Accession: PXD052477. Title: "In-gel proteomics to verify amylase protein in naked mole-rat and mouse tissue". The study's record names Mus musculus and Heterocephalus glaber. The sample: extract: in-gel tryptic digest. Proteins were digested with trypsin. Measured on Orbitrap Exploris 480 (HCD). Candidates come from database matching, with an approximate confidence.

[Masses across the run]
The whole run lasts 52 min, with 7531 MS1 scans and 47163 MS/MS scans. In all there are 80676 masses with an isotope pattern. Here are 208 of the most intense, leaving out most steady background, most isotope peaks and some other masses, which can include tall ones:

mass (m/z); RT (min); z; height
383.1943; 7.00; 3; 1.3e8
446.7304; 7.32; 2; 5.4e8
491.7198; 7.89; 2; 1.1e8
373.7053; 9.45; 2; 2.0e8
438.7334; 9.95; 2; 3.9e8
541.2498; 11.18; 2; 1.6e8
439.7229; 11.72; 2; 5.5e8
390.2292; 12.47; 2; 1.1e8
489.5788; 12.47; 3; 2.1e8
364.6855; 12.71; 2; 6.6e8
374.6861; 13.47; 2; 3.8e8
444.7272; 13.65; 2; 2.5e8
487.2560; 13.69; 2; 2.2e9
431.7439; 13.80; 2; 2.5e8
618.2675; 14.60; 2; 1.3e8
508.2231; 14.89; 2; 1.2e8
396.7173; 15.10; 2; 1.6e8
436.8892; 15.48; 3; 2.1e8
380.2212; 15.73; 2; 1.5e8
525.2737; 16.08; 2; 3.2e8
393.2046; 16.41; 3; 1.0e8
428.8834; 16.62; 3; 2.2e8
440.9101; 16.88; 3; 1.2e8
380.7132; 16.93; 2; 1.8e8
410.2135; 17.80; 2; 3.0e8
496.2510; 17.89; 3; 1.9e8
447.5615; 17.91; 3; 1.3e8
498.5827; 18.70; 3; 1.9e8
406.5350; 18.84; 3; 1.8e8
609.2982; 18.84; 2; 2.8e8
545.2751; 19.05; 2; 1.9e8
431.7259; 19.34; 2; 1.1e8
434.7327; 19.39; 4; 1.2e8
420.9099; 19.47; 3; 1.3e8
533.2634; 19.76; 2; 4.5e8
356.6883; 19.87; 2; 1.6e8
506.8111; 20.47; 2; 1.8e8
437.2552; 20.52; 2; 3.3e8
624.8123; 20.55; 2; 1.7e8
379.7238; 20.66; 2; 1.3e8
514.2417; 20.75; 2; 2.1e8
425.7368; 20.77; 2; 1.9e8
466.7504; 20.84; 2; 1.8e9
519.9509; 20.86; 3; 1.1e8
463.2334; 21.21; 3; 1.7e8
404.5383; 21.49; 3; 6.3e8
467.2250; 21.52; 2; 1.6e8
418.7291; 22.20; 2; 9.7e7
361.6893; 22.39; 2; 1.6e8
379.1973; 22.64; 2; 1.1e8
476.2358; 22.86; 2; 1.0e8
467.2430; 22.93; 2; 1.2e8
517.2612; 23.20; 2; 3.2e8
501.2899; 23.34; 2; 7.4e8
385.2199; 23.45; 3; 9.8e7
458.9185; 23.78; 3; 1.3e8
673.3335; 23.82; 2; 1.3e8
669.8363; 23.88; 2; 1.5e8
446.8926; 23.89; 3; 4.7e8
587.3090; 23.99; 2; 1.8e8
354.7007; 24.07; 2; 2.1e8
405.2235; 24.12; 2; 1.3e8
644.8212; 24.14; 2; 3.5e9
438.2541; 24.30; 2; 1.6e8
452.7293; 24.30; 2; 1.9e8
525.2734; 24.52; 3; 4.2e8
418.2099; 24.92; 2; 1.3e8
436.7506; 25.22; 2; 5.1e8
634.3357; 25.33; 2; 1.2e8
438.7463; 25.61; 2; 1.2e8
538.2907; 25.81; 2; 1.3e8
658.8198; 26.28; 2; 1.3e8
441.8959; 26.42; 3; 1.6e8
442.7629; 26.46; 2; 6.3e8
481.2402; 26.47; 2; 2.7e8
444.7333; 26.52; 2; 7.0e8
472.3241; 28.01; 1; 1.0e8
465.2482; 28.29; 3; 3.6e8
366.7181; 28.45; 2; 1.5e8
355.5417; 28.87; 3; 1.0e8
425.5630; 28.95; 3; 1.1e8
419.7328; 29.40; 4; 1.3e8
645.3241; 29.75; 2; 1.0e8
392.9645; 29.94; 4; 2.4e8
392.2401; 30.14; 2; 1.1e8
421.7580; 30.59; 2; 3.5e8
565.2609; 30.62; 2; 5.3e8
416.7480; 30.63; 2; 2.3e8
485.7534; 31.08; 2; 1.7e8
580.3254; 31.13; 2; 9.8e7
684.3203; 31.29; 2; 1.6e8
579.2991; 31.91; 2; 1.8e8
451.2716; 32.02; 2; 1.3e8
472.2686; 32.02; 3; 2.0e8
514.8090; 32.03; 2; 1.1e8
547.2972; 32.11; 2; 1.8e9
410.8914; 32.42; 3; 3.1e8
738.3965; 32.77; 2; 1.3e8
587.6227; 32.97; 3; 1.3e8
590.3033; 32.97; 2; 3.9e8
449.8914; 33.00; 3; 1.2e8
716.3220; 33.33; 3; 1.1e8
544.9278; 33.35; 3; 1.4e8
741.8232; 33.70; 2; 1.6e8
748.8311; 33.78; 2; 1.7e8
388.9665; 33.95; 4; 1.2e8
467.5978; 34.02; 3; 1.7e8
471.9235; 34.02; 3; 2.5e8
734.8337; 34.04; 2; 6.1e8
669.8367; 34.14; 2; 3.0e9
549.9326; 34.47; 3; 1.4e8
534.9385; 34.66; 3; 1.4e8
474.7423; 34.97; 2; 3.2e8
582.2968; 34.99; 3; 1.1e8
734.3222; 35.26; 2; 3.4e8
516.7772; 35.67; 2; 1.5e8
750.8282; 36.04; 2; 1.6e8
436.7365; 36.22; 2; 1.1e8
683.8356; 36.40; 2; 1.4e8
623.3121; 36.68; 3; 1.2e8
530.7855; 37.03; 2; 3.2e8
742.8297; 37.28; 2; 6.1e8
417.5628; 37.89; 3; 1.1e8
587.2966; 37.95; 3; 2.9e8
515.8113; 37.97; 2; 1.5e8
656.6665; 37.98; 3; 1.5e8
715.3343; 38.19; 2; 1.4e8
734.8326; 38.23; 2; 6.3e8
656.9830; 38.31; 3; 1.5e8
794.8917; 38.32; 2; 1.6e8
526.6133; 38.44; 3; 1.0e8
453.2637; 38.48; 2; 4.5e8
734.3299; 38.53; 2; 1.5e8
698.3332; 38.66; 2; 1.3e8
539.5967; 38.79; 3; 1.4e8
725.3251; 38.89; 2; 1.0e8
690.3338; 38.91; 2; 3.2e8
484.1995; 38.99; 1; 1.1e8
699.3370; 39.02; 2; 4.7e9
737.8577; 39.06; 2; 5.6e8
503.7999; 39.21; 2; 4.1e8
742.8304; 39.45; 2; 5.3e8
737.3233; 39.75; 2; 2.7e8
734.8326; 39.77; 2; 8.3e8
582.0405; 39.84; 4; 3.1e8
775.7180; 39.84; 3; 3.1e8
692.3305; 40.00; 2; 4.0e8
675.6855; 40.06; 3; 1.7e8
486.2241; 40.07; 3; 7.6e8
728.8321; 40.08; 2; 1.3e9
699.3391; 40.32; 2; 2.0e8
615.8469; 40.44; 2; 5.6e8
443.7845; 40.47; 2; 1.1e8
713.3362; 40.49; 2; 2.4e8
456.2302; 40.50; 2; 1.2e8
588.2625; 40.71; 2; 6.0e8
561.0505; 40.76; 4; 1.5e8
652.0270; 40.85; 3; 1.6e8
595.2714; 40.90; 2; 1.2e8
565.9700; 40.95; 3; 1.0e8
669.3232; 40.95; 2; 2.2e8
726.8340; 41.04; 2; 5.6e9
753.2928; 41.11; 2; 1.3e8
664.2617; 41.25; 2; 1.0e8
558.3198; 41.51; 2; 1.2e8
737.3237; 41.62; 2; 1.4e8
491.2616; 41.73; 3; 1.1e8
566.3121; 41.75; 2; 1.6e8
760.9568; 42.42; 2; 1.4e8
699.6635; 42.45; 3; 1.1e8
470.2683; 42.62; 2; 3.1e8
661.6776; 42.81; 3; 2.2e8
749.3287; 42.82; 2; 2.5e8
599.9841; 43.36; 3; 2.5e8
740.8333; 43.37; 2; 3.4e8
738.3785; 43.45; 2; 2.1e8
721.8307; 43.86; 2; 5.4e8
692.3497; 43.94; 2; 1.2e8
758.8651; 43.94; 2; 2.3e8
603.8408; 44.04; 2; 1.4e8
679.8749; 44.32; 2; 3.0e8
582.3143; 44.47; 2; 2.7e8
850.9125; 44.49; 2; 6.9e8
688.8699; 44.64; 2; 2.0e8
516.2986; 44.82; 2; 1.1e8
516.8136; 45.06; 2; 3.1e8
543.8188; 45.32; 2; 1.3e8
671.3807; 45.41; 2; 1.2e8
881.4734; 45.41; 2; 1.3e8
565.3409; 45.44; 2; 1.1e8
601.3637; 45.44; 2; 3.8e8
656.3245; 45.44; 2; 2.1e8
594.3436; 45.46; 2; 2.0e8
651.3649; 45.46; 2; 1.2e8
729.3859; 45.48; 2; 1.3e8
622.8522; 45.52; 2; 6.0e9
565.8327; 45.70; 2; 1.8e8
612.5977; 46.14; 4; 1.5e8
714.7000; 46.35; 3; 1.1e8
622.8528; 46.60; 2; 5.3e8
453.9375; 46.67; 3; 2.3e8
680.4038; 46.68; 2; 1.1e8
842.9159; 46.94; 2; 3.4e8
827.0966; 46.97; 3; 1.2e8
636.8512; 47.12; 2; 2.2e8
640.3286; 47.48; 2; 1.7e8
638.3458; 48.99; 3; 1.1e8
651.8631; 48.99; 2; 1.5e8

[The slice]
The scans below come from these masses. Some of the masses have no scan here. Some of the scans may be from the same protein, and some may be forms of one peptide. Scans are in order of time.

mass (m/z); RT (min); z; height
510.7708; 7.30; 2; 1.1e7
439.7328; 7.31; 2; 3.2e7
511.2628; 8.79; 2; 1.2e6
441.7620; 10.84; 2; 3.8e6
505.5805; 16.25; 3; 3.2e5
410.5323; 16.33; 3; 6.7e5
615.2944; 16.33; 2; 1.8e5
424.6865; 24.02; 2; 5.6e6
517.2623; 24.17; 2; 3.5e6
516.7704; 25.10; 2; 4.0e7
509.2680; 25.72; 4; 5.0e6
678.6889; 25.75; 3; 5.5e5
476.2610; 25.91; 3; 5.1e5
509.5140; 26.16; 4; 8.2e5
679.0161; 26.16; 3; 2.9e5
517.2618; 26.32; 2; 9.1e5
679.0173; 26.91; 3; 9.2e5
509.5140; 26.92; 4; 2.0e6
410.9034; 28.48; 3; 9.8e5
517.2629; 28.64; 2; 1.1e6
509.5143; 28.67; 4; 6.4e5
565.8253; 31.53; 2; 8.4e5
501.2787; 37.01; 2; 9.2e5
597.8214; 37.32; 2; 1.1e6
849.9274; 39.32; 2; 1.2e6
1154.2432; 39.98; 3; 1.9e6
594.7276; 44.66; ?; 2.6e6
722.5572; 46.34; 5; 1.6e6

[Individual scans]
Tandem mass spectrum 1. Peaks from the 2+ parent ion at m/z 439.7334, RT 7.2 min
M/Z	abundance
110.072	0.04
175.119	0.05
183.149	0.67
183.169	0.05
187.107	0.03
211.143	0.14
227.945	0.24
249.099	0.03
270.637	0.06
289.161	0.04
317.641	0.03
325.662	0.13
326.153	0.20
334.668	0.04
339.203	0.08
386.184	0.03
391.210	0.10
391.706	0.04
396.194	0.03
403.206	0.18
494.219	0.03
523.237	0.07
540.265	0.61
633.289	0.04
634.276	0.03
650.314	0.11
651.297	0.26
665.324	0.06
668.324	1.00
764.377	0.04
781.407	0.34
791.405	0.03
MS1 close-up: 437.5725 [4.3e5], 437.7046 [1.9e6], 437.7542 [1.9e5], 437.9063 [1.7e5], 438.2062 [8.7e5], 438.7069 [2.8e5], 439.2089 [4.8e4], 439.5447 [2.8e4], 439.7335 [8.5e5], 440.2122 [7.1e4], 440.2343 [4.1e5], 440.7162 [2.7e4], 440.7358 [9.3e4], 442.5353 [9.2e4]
Marked peaks:
- 668.324: y_5
- 183.149: a_2
- 540.265: y_4
- 781.407: y_6
- 651.297: y_5-NH3
- 326.153: y_5-NH3^2
- 403.206: y_3
- 211.143: b_2
- 391.210: y_6^2
- 339.203: b_3
- 523.237: y_4-NH3
- 270.637: y_4^2
- 175.119: y_1
- 289.161: y_2
- 334.668: y_5^2
- 764.377: y_6-NH3
- 110.072: H immonium
- 386.184: y_3-NH3
Matches: {"PIQHNNR": 0.99}

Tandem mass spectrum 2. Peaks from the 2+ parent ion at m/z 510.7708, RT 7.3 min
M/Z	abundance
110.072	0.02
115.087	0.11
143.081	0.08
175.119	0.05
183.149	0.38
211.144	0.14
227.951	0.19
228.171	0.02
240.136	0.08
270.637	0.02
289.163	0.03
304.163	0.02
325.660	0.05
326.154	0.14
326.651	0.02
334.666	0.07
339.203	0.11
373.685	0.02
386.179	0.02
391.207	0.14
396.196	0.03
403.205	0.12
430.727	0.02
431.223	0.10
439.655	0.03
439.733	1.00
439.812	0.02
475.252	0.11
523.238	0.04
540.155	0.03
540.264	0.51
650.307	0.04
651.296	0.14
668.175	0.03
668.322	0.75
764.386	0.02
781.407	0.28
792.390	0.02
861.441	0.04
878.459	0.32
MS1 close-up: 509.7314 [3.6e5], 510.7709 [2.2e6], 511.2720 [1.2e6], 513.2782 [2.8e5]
Against scan 1, the neutral mass is about 142.07 Da heavier. The two peak together, so the shorter may have broken off the longer in the ion source. Shared peaks include scan 1's y_2, y_3, y_4, y_4^2, y_5, y_5^2, y_6 and y_6^2.
Marked peaks:
- 439.733: y_7^2
- 668.322: y_5
- 540.264: y_4
- 183.149: internal PI-CO
- 878.459: y_7
- 781.407: y_6
- 651.296: y_5-NH3
- 326.154: y_5-NH3^2
- 211.144: internal PI
- 391.207: y_6^2
- 403.205: y_3
- 475.252: y_8^2
- 115.087: a_2
- 339.203: internal PIQ
- 431.223: y_7-NH3^2
- 143.081: b_2
- 240.136: b_3
- 334.666: y_5^2
- 175.119: y_1
- 861.441: y_7-NH3
- 523.238: y_4-NH3
- 289.163: y_2
- 270.637: y_4^2
- 764.386: y_6-NH3
- 386.179: y_3-NH3
- 110.072: H immonium
Matches: {"AAPIQHNNR": 0.99}

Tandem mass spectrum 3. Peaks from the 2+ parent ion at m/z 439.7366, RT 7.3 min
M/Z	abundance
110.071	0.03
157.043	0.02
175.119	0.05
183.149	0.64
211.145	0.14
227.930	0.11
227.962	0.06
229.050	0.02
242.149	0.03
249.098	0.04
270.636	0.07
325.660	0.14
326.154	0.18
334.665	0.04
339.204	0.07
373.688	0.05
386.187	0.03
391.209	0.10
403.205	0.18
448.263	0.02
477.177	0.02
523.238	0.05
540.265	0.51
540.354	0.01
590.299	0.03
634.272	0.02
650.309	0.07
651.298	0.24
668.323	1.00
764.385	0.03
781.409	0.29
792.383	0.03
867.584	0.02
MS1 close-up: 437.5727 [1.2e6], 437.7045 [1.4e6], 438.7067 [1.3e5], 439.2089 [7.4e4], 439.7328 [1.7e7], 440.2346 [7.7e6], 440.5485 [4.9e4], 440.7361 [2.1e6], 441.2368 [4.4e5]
Same precursor as scan 1 and at about the same time. Shared peaks include that scan's y_1, y_3, y_4, y_4^2, y_5, y_5^2, y_6 and y_6^2.
Marked peaks:
- 668.323: y_5
- 183.149: a_2
- 540.265: y_4
- 781.409: y_6
- 651.298: y_5-NH3
- 326.154: y_5-NH3^2
- 403.205: y_3
- 211.145: b_2
- 391.209: y_6^2
- 270.636: y_4^2
- 339.204: b_3
- 175.119: y_1
- 523.238: y_4-NH3
- 334.665: y_5^2
- 764.385: y_6-NH3
- 110.071: H immonium
- 242.149: internal IQ
Matches: {"PIQHNNR": 0.90}

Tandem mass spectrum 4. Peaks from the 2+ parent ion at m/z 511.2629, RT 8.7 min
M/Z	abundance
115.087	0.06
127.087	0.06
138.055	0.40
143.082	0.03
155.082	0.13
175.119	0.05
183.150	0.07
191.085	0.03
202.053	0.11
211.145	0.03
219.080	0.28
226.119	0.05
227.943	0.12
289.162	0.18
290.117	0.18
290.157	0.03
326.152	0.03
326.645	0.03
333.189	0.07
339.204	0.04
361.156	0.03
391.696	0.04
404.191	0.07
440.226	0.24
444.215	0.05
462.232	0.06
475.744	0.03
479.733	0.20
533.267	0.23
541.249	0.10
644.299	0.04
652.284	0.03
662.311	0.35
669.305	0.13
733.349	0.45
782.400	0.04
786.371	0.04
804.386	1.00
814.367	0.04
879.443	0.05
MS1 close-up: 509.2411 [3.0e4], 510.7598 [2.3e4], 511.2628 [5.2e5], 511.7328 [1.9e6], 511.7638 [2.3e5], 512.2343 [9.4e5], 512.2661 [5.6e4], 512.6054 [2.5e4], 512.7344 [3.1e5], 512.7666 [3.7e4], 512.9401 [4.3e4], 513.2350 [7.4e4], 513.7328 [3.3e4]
Against scan 2, this peptide measures about 0.98 Da heavier. The peaks in common include that scan's b_2, y_1 and y_2. Moved by the same mass, divided by the ion's charge: scan 2's y_3 to 404.191, y_4 to 541.249, y_5 to 669.305, y_6^2 to 391.696, y_7 to 879.443.
Marked peaks:
- 440.226: y_7^2
- 289.162: y_2
- 669.305: y_5
- 541.249: y_4
- 404.191: y_3
- 115.087: a_2
- 175.119: y_1
- 879.443: y_7
- 339.204: internal PIQ
- 391.696: y_6^2
- 475.744: y_8^2
- 143.082: b_2
- 652.284: y_5-NH3
- 326.645: y_5-NH3^2
Matches: {"AAPIQHN[Deamidated]NR": 0.98}

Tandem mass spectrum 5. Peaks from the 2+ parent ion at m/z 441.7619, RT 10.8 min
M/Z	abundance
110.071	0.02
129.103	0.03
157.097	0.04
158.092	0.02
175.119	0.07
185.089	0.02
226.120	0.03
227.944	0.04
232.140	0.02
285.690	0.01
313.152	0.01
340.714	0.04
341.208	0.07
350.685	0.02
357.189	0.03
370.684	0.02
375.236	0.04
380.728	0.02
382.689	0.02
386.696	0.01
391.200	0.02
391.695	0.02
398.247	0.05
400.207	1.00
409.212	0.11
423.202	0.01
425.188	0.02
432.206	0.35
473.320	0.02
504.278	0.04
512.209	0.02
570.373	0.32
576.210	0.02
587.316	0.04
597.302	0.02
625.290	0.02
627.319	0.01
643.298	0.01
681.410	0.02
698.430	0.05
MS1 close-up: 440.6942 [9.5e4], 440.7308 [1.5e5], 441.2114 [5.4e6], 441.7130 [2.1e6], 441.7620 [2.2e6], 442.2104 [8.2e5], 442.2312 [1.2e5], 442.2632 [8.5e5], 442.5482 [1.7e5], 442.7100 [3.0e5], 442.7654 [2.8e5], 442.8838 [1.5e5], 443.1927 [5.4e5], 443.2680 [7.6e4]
Marked peaks:
- 570.373: y_5
- 175.119: y_1
- 341.208: y_6-NH3^2
- 698.430: y_6
- 398.247: y_7^2
- 157.097: a_2
- 158.092: y_1-NH3
- 681.410: y_6-NH3
- 232.140: y_2
- 473.320: y_4
- 313.152: b_3
- 285.690: y_5^2
Matches: {"SPQPLKGR": 0.99}

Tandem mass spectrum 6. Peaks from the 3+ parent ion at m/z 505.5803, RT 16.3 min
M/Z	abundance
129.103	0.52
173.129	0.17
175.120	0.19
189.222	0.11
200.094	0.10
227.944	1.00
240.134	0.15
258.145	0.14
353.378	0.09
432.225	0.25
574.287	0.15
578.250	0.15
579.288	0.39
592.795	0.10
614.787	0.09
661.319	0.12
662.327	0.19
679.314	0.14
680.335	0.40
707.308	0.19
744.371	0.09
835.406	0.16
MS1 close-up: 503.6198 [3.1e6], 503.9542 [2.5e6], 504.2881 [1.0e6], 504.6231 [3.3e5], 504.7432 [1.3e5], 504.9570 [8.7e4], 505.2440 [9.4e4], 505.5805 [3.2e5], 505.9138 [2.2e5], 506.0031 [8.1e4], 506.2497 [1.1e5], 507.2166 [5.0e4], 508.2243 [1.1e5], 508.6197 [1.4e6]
Marked peaks:
- 680.335: y_5
- 579.288: y_4
- 432.225: y_3
- 707.308: b_5
- 662.327: y_5-H2O
- 175.120: y_1
- 835.406: b_6
- 578.250: b_4
Matches: {"ERYEEKTFQER": 0.99}

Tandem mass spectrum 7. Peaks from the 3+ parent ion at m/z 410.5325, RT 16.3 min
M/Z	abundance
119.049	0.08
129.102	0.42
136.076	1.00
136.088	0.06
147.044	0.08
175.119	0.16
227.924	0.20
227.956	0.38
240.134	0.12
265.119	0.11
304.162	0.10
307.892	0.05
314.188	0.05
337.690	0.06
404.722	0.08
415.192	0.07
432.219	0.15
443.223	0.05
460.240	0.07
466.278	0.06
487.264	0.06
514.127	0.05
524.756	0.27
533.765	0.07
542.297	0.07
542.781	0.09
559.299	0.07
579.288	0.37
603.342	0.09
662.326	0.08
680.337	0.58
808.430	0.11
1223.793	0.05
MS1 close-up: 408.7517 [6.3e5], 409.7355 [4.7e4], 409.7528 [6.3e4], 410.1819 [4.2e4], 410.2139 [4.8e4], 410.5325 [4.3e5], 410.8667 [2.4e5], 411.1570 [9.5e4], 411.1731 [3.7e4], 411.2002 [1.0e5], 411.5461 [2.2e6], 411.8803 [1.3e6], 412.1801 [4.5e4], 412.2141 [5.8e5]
Compared with scan 6, this peptide measures about 285.14 Da lighter. Recurring here: that scan's y_1, y_3, y_4 and y_5.
Marked peaks:
- 136.076: Y immonium
- 680.337: y_5
- 579.288: y_4
- 524.756: y_8-H2O^2
- 175.119: y_1
- 432.219: y_3
- 808.430: y_6
- 265.119: a_2
- 304.162: y_2
- 404.722: y_6^2
- 662.326: y_5-H2O
- 415.192: y_3-NH3
- 533.765: y_8^2
- 460.240: y_7-H2O^2
Matches: {"YEEKTFQER": 0.99}

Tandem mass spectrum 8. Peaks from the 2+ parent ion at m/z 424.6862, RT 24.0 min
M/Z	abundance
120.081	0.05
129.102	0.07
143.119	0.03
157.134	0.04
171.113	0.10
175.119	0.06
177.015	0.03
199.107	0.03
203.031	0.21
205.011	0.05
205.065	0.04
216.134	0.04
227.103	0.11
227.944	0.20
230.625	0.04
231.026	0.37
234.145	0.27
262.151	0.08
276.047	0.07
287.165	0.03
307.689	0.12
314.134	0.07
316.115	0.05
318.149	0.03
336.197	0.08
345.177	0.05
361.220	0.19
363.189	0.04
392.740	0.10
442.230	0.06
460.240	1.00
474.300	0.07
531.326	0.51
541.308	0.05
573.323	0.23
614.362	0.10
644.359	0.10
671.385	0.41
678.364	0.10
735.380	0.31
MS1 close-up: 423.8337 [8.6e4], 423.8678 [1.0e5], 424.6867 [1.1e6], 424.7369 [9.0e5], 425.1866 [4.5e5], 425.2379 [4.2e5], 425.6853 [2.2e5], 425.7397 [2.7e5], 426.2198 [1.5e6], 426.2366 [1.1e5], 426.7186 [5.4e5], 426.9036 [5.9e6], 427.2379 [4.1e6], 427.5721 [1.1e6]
Marked peaks: none
Matches: no confident match
Part of the spectrum fits: LGM[Oxidation]GLVSR [z=2] - b_2 171.113, y_1 175.119, y_2 262.151, b_3 318.149, y_3 361.220, y_4 474.300, y_5 531.326, y_6 678.364, y_7 735.380

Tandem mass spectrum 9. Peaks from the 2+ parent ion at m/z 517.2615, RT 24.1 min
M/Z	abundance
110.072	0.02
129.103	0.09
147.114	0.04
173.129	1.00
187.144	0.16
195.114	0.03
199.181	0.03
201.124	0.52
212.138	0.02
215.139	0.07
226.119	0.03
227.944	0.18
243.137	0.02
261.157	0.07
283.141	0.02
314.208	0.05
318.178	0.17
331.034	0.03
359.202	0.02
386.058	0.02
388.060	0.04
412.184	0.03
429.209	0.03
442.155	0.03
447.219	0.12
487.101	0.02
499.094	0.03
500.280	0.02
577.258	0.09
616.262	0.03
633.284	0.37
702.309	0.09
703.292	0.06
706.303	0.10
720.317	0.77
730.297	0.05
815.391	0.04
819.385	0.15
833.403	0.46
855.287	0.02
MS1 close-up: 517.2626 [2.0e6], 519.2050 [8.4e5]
Marked peaks:
- 173.129: a_2
- 720.317: y_7
- 201.124: b_2
- 833.403: y_8
- 633.284: y_6
- 318.178: y_3
- 447.219: y_4
- 702.309: y_7-H2O
- 129.103: y_1-H2O
- 261.157: y_2
- 703.292: y_7-NH3
- 314.208: b_3
- 815.391: y_8-H2O
- 147.114: y_1
- 616.262: y_6-NH3
- 429.209: y_4-H2O
Matches: {"SLLSN[Deamidated]AEGNK": 0.85}

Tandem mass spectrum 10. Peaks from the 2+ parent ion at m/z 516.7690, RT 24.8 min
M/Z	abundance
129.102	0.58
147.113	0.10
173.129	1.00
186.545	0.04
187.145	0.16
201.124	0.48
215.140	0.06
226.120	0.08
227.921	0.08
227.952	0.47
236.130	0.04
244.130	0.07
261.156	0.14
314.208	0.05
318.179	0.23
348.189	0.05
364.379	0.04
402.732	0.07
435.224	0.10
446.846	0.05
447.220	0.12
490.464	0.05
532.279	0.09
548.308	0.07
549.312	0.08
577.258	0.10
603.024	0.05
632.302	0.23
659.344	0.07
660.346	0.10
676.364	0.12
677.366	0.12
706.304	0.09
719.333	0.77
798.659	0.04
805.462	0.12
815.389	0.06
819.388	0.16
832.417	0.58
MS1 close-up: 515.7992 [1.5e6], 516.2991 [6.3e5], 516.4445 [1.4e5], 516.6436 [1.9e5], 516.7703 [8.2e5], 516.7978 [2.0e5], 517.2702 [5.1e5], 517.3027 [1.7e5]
Against scan 9, the neutral mass is about 0.98 Da lighter. Shared peaks include that scan's b_2, b_3, y_1, y_2, y_3 and y_4. Moved by the same mass: that scan's y_6 to 632.302, y_7 to 719.333, y_8 to 832.417.
Marked peaks:
- 173.129: a_2
- 719.333: y_7
- 129.102: y_1-H2O
- 832.417: y_8
- 201.124: b_2
- 318.179: y_3
- 632.302: y_6
- 261.156: y_2
- 447.220: y_4
- 147.113: y_1
- 244.130: y_2-NH3
- 815.389: y_8-NH3
- 314.208: b_3
Matches: {"SLLSNAEGNK": 0.99}

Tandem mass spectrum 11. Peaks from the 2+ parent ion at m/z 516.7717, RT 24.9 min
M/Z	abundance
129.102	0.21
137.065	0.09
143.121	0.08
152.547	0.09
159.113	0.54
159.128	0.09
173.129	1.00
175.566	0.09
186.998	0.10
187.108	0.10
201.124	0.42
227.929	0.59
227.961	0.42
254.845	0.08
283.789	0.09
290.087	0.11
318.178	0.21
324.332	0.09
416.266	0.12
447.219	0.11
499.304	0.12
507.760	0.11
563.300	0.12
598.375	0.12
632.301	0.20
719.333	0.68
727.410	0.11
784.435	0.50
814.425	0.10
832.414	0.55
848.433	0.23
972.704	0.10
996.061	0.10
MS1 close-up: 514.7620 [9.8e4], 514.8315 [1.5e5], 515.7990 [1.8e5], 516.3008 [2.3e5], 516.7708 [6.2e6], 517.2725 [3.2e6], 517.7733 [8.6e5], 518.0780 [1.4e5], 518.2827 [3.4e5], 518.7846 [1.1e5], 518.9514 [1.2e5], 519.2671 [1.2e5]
The same precursor as scan 10 and at about the same time. Recurring here: that scan's b_2, y_3, y_4, y_6, y_7 and y_8.
Marked peaks:
- 173.129: a_2
- 719.333: y_7
- 832.414: y_8
- 201.124: b_2
- 318.178: y_3
- 129.102: y_1-H2O
- 632.301: y_6
- 447.219: y_4
- 507.760: p-H2O^2
Matches: {"SLLSNAEGNK": 0.99}

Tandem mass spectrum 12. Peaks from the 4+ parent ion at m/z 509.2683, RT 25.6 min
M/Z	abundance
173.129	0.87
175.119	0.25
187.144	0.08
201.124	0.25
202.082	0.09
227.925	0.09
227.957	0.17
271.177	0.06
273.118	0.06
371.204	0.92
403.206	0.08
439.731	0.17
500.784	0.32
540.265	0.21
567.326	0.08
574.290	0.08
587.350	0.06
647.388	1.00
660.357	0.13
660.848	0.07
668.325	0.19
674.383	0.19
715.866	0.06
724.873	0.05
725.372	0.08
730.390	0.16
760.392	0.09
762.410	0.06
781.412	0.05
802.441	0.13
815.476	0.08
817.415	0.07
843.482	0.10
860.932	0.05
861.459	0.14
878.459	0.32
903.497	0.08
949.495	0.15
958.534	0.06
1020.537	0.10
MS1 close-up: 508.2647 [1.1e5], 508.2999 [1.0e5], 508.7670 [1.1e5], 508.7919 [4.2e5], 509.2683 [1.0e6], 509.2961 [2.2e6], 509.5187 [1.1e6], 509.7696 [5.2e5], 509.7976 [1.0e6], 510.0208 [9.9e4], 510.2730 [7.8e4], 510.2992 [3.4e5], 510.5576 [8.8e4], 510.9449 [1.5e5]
Against scan 2, the neutral mass is about 1013.52 Da heavier. Shared peaks include scan 2's y_1, y_3, y_4, y_5, y_6, y_7 and y_7^2.
Marked peaks:
- 173.129: a_2
- 878.459: y_7
- 175.119: y_1
- 201.124: b_2
- 540.265: y_4
- 668.325: y_5
- 439.731: y_7^2
- 949.495: y_8
- 660.357: y_12^2
- 1020.537: y_9
- 760.392: y_14^2
- 202.082: internal SN
- 574.290: y_16^3
- 725.372: y_13^2 M+1
- 403.206: y_3
- 817.415: y_15^2
- 273.118: internal SNA
- 271.177: internal KAA
- 715.866: y_13-H2O^2
- 860.932: y_16^2
- 781.412: y_6
- 724.873: y_13^2
Matches: {"SLLSNAEGNKAAPIQHNNR": 0.99}
Further peaks fit a co-eluting peptide: RVDPVYIR [z=2] - b_3 371.204, b_5 567.326, y_5 647.388, b_6 730.390

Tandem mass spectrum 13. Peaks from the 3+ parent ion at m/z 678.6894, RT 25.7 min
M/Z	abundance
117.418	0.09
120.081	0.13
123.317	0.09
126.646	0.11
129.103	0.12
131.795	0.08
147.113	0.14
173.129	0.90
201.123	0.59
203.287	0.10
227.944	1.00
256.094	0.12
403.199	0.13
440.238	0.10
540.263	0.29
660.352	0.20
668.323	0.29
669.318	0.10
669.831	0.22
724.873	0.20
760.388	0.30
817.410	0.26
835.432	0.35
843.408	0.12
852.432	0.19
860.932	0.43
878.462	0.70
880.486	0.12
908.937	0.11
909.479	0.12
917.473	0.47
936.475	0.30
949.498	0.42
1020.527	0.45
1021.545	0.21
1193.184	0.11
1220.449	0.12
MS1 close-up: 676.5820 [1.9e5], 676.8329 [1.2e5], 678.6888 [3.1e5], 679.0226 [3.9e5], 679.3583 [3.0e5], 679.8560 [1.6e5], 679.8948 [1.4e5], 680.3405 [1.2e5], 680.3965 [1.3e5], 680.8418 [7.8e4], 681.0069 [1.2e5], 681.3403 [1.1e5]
Same neutral mass as scan 12, at another charge and at about the same time. Recurring here: scan 12's y_7, y_8, y_9, y_12^2, y_13^2, y_14^2, y_15^2 and y_16^2.
Marked peaks:
- 173.129: a_2
- 878.462: y_7
- 201.123: b_2
- 917.473: y_17^2
- 1020.527: y_9
- 860.932: y_16^2
- 949.498: y_8
- 760.388: y_14^2
- 668.323: y_5
- 540.263: y_4
- 817.410: y_15^2
- 660.352: y_12^2
- 724.873: y_13^2
- 403.199: y_3
Matches: {"SLLSNAEGNKAAPIQHNNR": 0.99}

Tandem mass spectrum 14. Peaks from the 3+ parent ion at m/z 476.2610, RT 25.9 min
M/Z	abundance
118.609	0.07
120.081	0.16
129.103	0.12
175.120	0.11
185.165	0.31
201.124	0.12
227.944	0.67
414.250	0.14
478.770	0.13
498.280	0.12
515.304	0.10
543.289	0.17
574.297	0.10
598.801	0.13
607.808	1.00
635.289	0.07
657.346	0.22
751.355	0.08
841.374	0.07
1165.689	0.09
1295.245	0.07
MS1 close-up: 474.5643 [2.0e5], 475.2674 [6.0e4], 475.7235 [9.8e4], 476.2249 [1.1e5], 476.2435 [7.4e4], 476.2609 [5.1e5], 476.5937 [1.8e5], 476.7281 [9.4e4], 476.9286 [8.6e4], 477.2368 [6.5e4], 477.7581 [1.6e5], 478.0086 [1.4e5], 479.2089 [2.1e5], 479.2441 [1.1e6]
Marked peaks:
- 607.808: y_10^2
- 185.165: a_2
- 657.346: y_11^2
- 543.289: y_9^2
- 414.250: y_7^2
- 478.770: y_8^2
- 598.801: y_10-H2O^2
- 498.280: y_4-NH3
- 175.120: y_1
- 515.304: y_4
Matches: {"LVEEEVNVPSRR": 0.99}

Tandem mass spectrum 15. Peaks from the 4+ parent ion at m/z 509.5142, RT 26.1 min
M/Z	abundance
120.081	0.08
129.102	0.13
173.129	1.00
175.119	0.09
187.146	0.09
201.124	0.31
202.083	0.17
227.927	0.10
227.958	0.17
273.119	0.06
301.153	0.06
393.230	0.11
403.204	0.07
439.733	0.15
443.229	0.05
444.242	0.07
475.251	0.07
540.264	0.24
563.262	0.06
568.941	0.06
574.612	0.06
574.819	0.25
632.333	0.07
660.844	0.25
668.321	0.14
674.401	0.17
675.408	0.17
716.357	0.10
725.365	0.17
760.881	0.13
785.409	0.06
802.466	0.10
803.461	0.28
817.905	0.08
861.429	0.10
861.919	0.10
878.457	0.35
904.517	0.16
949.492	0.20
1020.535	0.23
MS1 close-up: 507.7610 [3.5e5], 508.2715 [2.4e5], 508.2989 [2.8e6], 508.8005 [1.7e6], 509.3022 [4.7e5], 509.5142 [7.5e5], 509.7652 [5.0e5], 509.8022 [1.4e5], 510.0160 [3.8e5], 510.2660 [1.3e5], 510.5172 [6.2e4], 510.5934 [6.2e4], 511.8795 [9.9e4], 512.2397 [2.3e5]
Against scan 13, this peptide measures about 0.98 Da heavier. Recurring here: scan 13's b_2, y_3, y_4, y_5, y_7, y_8 and y_9. Moved by the same mass, divided by the ion's charge: scan 13's y_12^2 to 660.844, y_13^2 to 725.365, y_14^2 to 760.881, y_15^2 to 817.905, y_16^2 to 861.429.
Marked peaks:
- 173.129: a_2
- 878.457: y_7
- 201.124: b_2
- 660.844: y_12^2
- 574.819: y_10^2
- 540.264: y_4
- 1020.535: y_9
- 949.492: y_8
- 725.365: y_13^2
- 202.083: internal SN
- 439.733: y_7^2
- 668.321: y_5
- 760.881: y_14^2
- 716.357: y_13-H2O^2
- 861.429: y_16^2
- 175.119: y_1
- 817.905: y_15^2
- 475.251: y_8^2
- 403.204: y_3
- 632.333: y_11^2
- 574.612: y_16^3
- 273.119: internal SNA
- 301.153: internal GN[Deamidated]K
Matches: {"SLLSNAEGN[Deamidated]KAAPIQHNNR": 0.98}

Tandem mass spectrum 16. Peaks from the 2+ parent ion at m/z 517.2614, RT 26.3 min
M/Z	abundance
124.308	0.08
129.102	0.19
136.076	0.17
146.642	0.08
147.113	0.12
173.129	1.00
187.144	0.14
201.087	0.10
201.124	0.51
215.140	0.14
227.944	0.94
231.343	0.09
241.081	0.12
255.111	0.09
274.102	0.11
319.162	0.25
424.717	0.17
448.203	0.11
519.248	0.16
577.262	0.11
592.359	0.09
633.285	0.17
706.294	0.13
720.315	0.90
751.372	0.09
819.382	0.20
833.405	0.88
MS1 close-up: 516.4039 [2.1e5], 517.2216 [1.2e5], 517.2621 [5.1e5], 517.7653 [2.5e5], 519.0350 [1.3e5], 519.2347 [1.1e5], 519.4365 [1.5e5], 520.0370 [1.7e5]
Same precursor as scan 9, but 2 min later. A modification may sit on another residue here, which would move the fragments between the two sites. Shared peaks include that scan's b_2, y_1, y_6, y_7 and y_8.
Marked peaks:
- 173.129: a_2
- 720.315: y_7
- 833.405: y_8
- 201.124: b_2
- 319.162: y_3
- 129.102: y_1-H2O
- 633.285: y_6
- 519.248: y_5
- 147.113: y_1
- 448.203: y_4
- 201.087: internal AE
Matches: {"SLLSNAEGN[Deamidated]K": 0.95}

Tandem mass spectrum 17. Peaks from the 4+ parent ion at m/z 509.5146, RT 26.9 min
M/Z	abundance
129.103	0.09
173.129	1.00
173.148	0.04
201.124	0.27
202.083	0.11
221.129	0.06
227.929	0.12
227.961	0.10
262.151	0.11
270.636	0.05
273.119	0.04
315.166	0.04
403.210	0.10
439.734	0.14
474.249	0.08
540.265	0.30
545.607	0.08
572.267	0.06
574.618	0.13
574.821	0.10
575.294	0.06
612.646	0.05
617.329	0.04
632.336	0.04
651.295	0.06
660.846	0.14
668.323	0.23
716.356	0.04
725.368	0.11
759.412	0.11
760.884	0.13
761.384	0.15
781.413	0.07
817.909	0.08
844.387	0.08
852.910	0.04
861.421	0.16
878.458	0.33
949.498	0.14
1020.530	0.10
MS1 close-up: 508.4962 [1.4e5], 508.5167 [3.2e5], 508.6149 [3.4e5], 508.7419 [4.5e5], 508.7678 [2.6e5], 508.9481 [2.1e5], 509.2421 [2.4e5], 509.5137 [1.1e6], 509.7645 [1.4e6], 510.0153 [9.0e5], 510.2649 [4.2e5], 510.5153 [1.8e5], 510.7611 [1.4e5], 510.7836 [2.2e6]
Same precursor as scan 15. The peaks in common include scan 15's y_10^2, y_11^2, y_12^2, y_13^2, y_14^2, y_15^2, y_16^2 and y_16^3.
Marked peaks:
- 173.129: a_2
- 878.458: y_7
- 540.265: y_4
- 201.124: b_2
- 668.323: y_5
- 861.421: y_16^2
- 761.384: y_14^2 M+1
- 949.498: y_8
- 439.734: y_7^2
- 660.846: y_12^2
- 760.884: y_14^2
- 574.618: y_16^3
- 725.368: y_13^2
- 202.083: internal SN
- 1020.530: y_9
- 574.821: y_10^2
- 403.210: y_3
- 545.607: y_15^3
- 817.909: y_15^2
- 781.413: y_6
- 651.295: y_5-NH3
- 270.636: y_4^2
- 852.910: y_16-NH3^2
- 315.166: internal LSN
- 632.336: y_11^2
- 273.119: internal SNA
- 716.356: y_13-H2O^2
Matches: {"SLLSNAEGN[Deamidated]KAAPIQHNNR": 0.98}

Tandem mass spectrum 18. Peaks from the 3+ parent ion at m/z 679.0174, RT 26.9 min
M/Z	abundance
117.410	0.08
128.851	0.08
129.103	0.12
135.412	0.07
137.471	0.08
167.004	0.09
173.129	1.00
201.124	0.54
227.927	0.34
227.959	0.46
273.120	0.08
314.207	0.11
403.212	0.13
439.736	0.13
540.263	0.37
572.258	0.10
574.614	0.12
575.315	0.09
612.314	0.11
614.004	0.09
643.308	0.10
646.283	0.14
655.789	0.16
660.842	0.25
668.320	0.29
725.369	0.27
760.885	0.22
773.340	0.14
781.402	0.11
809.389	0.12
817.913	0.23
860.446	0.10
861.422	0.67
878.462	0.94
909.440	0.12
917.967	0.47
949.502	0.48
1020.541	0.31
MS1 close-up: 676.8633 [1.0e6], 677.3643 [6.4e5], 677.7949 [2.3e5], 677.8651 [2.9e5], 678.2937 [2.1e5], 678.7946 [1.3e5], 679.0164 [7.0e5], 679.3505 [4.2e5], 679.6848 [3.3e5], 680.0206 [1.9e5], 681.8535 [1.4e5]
Same neutral mass as scan 17, in a different charge state and at about the same time. Shared peaks include that scan's y_8, y_9, y_12^2, y_13^2, y_14^2, y_15^2, y_16^2 and y_16^3.
Marked peaks:
- 173.129: a_2
- 878.462: y_7
- 861.422: y_16^2
- 201.124: b_2
- 949.502: y_8
- 917.967: y_17^2
- 540.263: y_4
- 1020.541: y_9
- 668.320: y_5
- 725.369: y_13^2
- 660.842: y_12^2
- 817.913: y_15^2
- 760.885: y_14^2
- 439.736: y_7^2
- 403.212: y_3
- 574.614: y_16^3
- 909.440: y_17-NH3^2
- 809.389: y_15-NH3^2
- 612.314: y_17^3
- 781.402: y_6
- 314.207: b_3
- 273.120: internal SNA
Matches: {"SLLSNAEGN[Deamidated]KAAPIQHNNR": 0.90}

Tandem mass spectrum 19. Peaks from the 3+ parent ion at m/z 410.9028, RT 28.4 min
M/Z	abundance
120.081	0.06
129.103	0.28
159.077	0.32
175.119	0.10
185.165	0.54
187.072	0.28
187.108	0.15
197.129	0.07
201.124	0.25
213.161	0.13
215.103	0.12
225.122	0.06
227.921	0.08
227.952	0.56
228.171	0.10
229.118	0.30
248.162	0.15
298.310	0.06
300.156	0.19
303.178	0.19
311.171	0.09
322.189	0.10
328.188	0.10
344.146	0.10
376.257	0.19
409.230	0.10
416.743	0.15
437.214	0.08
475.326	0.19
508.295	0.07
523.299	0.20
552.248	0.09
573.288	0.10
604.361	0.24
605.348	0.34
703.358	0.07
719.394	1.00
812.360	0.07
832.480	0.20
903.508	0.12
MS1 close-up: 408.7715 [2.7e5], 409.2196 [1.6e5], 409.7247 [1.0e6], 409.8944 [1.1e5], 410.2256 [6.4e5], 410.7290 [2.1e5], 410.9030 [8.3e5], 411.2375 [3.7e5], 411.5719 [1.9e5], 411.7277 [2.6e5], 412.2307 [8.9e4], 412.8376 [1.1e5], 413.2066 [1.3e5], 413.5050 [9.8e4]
Marked peaks:
- 719.394: y_6
- 185.165: a_2
- 129.103: y_1-H2O
- 604.361: y_5
- 832.480: y_7
- 300.156: internal LDA
- 376.257: y_3
- 475.326: y_4
- 416.743: y_7^2
- 248.162: y_2
- 213.161: b_2
- 903.508: y_8
- 328.188: b_3
- 344.146: internal N[Deamidated]EV
Matches: {"VLDALN[Deamidated]EVKTK": 0.95}

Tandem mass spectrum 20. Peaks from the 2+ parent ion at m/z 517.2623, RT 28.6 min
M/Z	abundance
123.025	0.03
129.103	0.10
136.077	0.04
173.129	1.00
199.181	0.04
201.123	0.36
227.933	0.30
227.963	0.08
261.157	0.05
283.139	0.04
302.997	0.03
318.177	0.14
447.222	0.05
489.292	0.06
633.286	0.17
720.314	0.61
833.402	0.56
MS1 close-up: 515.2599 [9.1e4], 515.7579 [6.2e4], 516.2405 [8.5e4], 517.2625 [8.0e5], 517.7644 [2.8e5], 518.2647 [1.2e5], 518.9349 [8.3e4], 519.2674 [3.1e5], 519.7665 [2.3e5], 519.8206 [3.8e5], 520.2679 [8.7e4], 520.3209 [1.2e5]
The same precursor as scan 9, but 4 min later. Recurring here: scan 9's b_2, y_2, y_3, y_4, y_6, y_7 and y_8.
Marked peaks:
- 173.129: a_2
- 720.314: y_7
- 833.402: y_8
- 201.123: b_2
- 633.286: y_6
- 318.177: y_3
- 129.103: y_1-H2O
- 261.157: y_2
- 447.222: y_4
Matches: {"SLLSN[Deamidated]AEGNK": 0.95}

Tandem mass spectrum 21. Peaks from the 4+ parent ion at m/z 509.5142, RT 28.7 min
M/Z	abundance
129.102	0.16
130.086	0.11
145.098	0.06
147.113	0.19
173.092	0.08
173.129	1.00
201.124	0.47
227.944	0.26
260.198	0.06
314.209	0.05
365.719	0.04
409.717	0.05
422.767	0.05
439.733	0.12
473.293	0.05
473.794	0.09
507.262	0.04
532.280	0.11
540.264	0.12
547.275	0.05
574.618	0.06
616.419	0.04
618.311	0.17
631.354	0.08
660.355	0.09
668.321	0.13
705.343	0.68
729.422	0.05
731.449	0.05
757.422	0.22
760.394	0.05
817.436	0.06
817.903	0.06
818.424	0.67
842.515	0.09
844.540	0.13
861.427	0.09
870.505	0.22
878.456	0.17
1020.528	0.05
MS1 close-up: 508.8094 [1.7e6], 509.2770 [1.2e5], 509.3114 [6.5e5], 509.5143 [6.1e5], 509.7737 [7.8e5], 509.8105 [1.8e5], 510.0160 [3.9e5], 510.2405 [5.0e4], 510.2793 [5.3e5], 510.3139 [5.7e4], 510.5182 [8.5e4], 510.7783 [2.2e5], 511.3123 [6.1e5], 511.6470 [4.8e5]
The same precursor as scan 15, but 3 min later. A modification may sit on another residue here, which would move the fragments between the two sites. The peaks in common include that scan's y_4, y_5, y_7, y_7^2, y_9, y_15^2, y_16^2 and y_16^3.
Marked peaks:
- 173.129: a_2
- 201.124: b_2
- 878.456: y_7
- 668.321: y_5
- 540.264: y_4
- 439.733: y_7^2
- 861.427: y_16^2
- 660.355: y_12^2
- 574.618: y_16^3
- 817.903: y_15^2
- 314.209: b_3
- 760.394: y_14^2
- 1020.528: y_9
- 507.262: y_14^3
Matches: {"SLLSN[Deamidated]AEGNKAAPIQHNNR": 0.95}

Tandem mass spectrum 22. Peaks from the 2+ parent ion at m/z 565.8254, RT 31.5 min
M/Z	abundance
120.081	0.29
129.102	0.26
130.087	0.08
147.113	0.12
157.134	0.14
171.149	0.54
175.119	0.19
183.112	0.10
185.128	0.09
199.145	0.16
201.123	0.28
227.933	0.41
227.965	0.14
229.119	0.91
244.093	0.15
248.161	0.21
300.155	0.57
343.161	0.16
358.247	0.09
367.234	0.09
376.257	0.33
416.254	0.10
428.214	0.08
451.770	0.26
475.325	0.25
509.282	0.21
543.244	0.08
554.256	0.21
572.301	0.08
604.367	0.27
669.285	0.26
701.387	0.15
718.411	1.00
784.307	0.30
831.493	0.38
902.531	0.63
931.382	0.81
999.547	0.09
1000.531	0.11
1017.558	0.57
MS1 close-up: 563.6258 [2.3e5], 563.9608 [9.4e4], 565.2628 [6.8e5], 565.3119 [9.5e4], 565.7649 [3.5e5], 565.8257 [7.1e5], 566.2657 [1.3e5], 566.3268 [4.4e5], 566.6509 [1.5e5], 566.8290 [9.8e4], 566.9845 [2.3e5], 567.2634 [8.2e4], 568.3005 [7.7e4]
Compared with scan 19, the neutral mass is about 100.05 Da lighter. The peaks in common include scan 19's y_2, y_3, y_4 and y_5.
Marked peaks:
- 718.411: y_6
- 229.119: b_2
- 902.531: y_8
- 300.155: b_3
- 1017.558: y_9
- 831.493: y_7
- 376.257: y_3
- 201.123: a_2
- 604.367: y_5
- 451.770: y_8^2
- 129.102: y_1-H2O
- 475.325: y_4
- 248.161: y_2
- 509.282: y_9^2
- 343.161: internal NEV
- 701.387: y_6-NH3
- 244.093: internal NE
- 157.134: internal AL-CO
- 147.113: y_1
- 1000.531: y_9-NH3
- 416.254: y_7^2
- 999.547: y_9-H2O
- 185.128: internal AL
- 358.247: y_3-H2O
- 130.087: y_1-NH3
- 428.214: internal ALNE
Matches: {"LDALNEVKTK": 0.99}

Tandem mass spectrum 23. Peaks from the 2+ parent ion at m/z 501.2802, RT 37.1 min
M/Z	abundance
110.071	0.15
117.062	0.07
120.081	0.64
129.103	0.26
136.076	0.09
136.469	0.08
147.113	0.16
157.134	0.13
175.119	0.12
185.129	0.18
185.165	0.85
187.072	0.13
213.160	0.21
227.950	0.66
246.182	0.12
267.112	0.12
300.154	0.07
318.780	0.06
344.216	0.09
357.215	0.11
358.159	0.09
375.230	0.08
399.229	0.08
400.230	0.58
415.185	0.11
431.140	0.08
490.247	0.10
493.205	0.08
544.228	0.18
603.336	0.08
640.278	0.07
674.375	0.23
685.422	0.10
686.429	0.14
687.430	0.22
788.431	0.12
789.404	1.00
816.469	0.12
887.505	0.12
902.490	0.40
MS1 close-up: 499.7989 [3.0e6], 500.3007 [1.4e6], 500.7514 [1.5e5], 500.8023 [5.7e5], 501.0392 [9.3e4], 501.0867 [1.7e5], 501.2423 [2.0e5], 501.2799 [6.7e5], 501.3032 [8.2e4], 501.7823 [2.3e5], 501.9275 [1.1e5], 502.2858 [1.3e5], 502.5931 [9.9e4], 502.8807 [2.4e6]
Against scan 19, the neutral mass is about 229.14 Da lighter. Recurring here: scan 19's b_2. Moved by the same mass: scan 19's y_3 to 147.113 (y_1 here), y_4 to 246.182 (y_2 here), y_5 to 375.230 (y_3 here), y_6 to 490.247 (y_4 here), y_7 to 603.336 (y_5 here).
Marked peaks:
- 789.404: y_7
- 185.165: a_2
- 902.490: y_8
- 129.103: y_1-H2O
- 674.375: y_6
- 213.160: b_2
- 185.129: internal AL
- 147.113: y_1
- 157.134: internal AL-CO
- 187.072: internal DA
- 246.182: y_2
- 415.185: internal DALN[Deamidated]
- 357.215: y_3-H2O
- 490.247: y_4
- 603.336: y_5
- 399.229: b_4
- 375.230: y_3
- 300.154: internal LDA
Matches: {"VLDALN[Deamidated]EVK": 0.99}

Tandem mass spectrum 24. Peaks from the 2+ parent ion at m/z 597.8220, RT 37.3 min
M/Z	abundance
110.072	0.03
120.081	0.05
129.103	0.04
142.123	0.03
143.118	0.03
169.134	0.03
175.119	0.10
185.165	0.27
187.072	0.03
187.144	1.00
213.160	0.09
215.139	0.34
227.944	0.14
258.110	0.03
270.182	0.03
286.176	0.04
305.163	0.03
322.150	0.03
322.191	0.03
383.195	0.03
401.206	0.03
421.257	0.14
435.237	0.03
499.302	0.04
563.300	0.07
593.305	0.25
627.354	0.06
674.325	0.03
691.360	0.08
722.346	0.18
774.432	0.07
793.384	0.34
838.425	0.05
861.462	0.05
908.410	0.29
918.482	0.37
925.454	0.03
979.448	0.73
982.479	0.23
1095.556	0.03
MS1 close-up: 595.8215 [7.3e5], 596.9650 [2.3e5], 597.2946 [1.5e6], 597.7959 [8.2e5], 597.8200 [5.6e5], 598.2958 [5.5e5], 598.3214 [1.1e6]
Marked peaks:
- 918.482: y_8-CH4SO
- 185.165: a_2
- 982.479: y_8
- 175.119: y_1
- 213.160: b_2
- 691.360: y_5
- 774.432: y_6-CH4SO
- 563.300: y_4
- 627.354: y_5-CH4SO
- 861.462: y_7-CH4SO
- 838.425: y_6
- 120.081: F immonium
- 499.302: y_4-CH4SO
- 925.454: y_7
- 1095.556: y_9
- 322.150: y_2
- 435.237: y_3
- 270.182: b_3
- 674.325: y_5-NH3
Matches: {"VLGSFQQLM[Oxidation]R": 0.99}
Further peaks fit a co-eluting peptide: TLADAEGDVFR [z=2] - b_2 215.139, b_3 286.176, b_4 401.206, y_3 421.257, y_5 593.305, y_6 722.346, y_7 793.384, y_8 908.410, y_9 979.448

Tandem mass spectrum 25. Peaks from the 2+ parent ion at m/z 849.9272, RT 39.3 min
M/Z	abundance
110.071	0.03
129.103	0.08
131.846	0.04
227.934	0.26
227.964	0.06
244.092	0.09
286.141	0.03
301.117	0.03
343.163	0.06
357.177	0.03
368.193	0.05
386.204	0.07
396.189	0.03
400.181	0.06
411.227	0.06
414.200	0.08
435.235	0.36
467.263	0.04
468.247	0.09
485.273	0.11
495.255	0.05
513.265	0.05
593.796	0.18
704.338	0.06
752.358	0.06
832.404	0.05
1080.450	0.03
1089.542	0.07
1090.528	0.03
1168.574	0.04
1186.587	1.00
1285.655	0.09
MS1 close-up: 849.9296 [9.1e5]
Marked peaks:
- 1186.587: y_11
- 435.235: y_3
- 593.796: y_11^2
- 485.273: a_6
- 1285.655: y_12
- 244.092: internal GGE
- 414.200: b_5
- 1089.542: y_10
- 386.204: a_5
- 704.338: y_6
- 343.163: internal GGEV
- 495.255: b_6-H2O
- 513.265: b_6
- 1168.574: y_11-H2O
- 286.141: internal GEV
- 357.177: internal LGGE
- 396.189: b_5-H2O
Matches: {"GLGGEVPGSLQGPDPYR": 0.90}

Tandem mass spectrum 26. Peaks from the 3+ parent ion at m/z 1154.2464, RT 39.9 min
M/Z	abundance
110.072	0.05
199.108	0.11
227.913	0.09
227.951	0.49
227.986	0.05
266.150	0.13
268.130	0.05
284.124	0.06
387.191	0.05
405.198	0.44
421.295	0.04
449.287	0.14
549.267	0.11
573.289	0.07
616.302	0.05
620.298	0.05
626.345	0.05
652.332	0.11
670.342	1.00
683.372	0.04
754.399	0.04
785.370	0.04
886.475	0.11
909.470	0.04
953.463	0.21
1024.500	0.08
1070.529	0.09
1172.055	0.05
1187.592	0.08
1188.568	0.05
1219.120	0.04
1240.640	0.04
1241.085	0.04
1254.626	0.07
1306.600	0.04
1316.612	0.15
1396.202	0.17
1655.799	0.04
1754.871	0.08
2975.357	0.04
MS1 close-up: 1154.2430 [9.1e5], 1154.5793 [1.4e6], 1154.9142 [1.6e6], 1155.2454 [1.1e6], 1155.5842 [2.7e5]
Marked peaks:
- 670.342: y_7
- 405.198: y_4
- 953.463: y_10
- 1396.202: b_26^2
- 1316.612: b_12
- 449.287: b_4
- 266.150: internal PPA
- 886.475: b_8
- 199.108: internal PT
- 549.267: internal PADPPA
- 652.332: y_7-H2O
- 1070.529: b_19^2
- 1024.500: y_11
- 1754.871: b_16
- 1187.592: b_11
- 1254.626: b_23^2
- 573.289: y_6
- 284.124: internal PAD
- 110.072: H immonium
- 387.191: y_4-H2O
- 1219.120: b_22^2
- 421.295: a_4
- 785.370: y_8
- 1655.799: b_15
Matches: {"VLVHPPQDGEDEPELVQKEPTVAPADPPAPTST": 0.90}

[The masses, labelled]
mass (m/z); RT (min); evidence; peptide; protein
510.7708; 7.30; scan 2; AAPIQHNNR; Ca1
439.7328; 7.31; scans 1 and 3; PIQHNNR; Ca1
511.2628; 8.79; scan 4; AAPIQHN[Deamidated]NR; Ca1
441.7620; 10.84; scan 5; SPQPLKGR; Ca1
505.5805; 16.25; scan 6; ERYEEKTFQER; DTYMK
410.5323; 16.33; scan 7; YEEKTFQER; DTYMK
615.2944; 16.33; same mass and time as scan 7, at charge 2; YEEKTFQER; DTYMK
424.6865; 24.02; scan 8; unknown; -
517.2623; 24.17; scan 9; SLLSN[Deamidated]AEGNK; Ca1
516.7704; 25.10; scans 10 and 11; SLLSNAEGNK; Ca1
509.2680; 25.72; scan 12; SLLSNAEGNKAAPIQHNNR; Ca1
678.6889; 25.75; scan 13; SLLSNAEGNKAAPIQHNNR; Ca1
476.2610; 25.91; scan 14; LVEEEVNVPSRR; MAT2B
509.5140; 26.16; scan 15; SLLSNAEGN[Deamidated]KAAPIQHNNR; Ca1
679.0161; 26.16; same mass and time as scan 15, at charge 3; SLLSNAEGN[Deamidated]KAAPIQHNNR; Ca1
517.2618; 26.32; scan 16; SLLSNAEGN[Deamidated]K; Ca1
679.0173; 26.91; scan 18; SLLSNAEGN[Deamidated]KAAPIQHNNR; Ca1
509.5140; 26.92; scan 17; SLLSNAEGN[Deamidated]KAAPIQHNNR; Ca1
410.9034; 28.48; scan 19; VLDALN[Deamidated]EVKTK; Ca1
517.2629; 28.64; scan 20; SLLSN[Deamidated]AEGNK; Ca1
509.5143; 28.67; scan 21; SLLSN[Deamidated]AEGNKAAPIQHNNR; Ca1
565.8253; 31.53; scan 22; LDALNEVKTK; Ca1
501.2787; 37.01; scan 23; VLDALN[Deamidated]EVK; Ca1
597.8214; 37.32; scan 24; VLGSFQQLM[Oxidation]R; DTYMK
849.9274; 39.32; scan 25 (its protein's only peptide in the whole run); GLGGEVPGSLQGPDPYR; Tmem205 (rests on one peptide)
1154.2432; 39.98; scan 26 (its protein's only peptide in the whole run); VLVHPPQDGEDEPELVQKEPTVAPADPPAPTST; Clpp (rests on one peptide)
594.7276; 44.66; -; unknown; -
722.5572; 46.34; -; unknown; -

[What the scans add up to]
- Scans 1, 2, 3, 4, 5, 9, 10, 11, 12, 13, 15, 16, 17, 18, 19, 20, 21, 22 and 23: 8 peptides of Carbonic anhydrase (Ca1, A0AAX6ST34, Heterocephalus glaber). These scans cover residues 175-185 and 243-269 of its 275 residues.
- Scans 6, 7 and 24: 3 peptides of Thymidylate kinase (DTYMK, A0A0P6JE78, Heterocephalus glaber). These scans cover residues 149-169 of its 212 residues.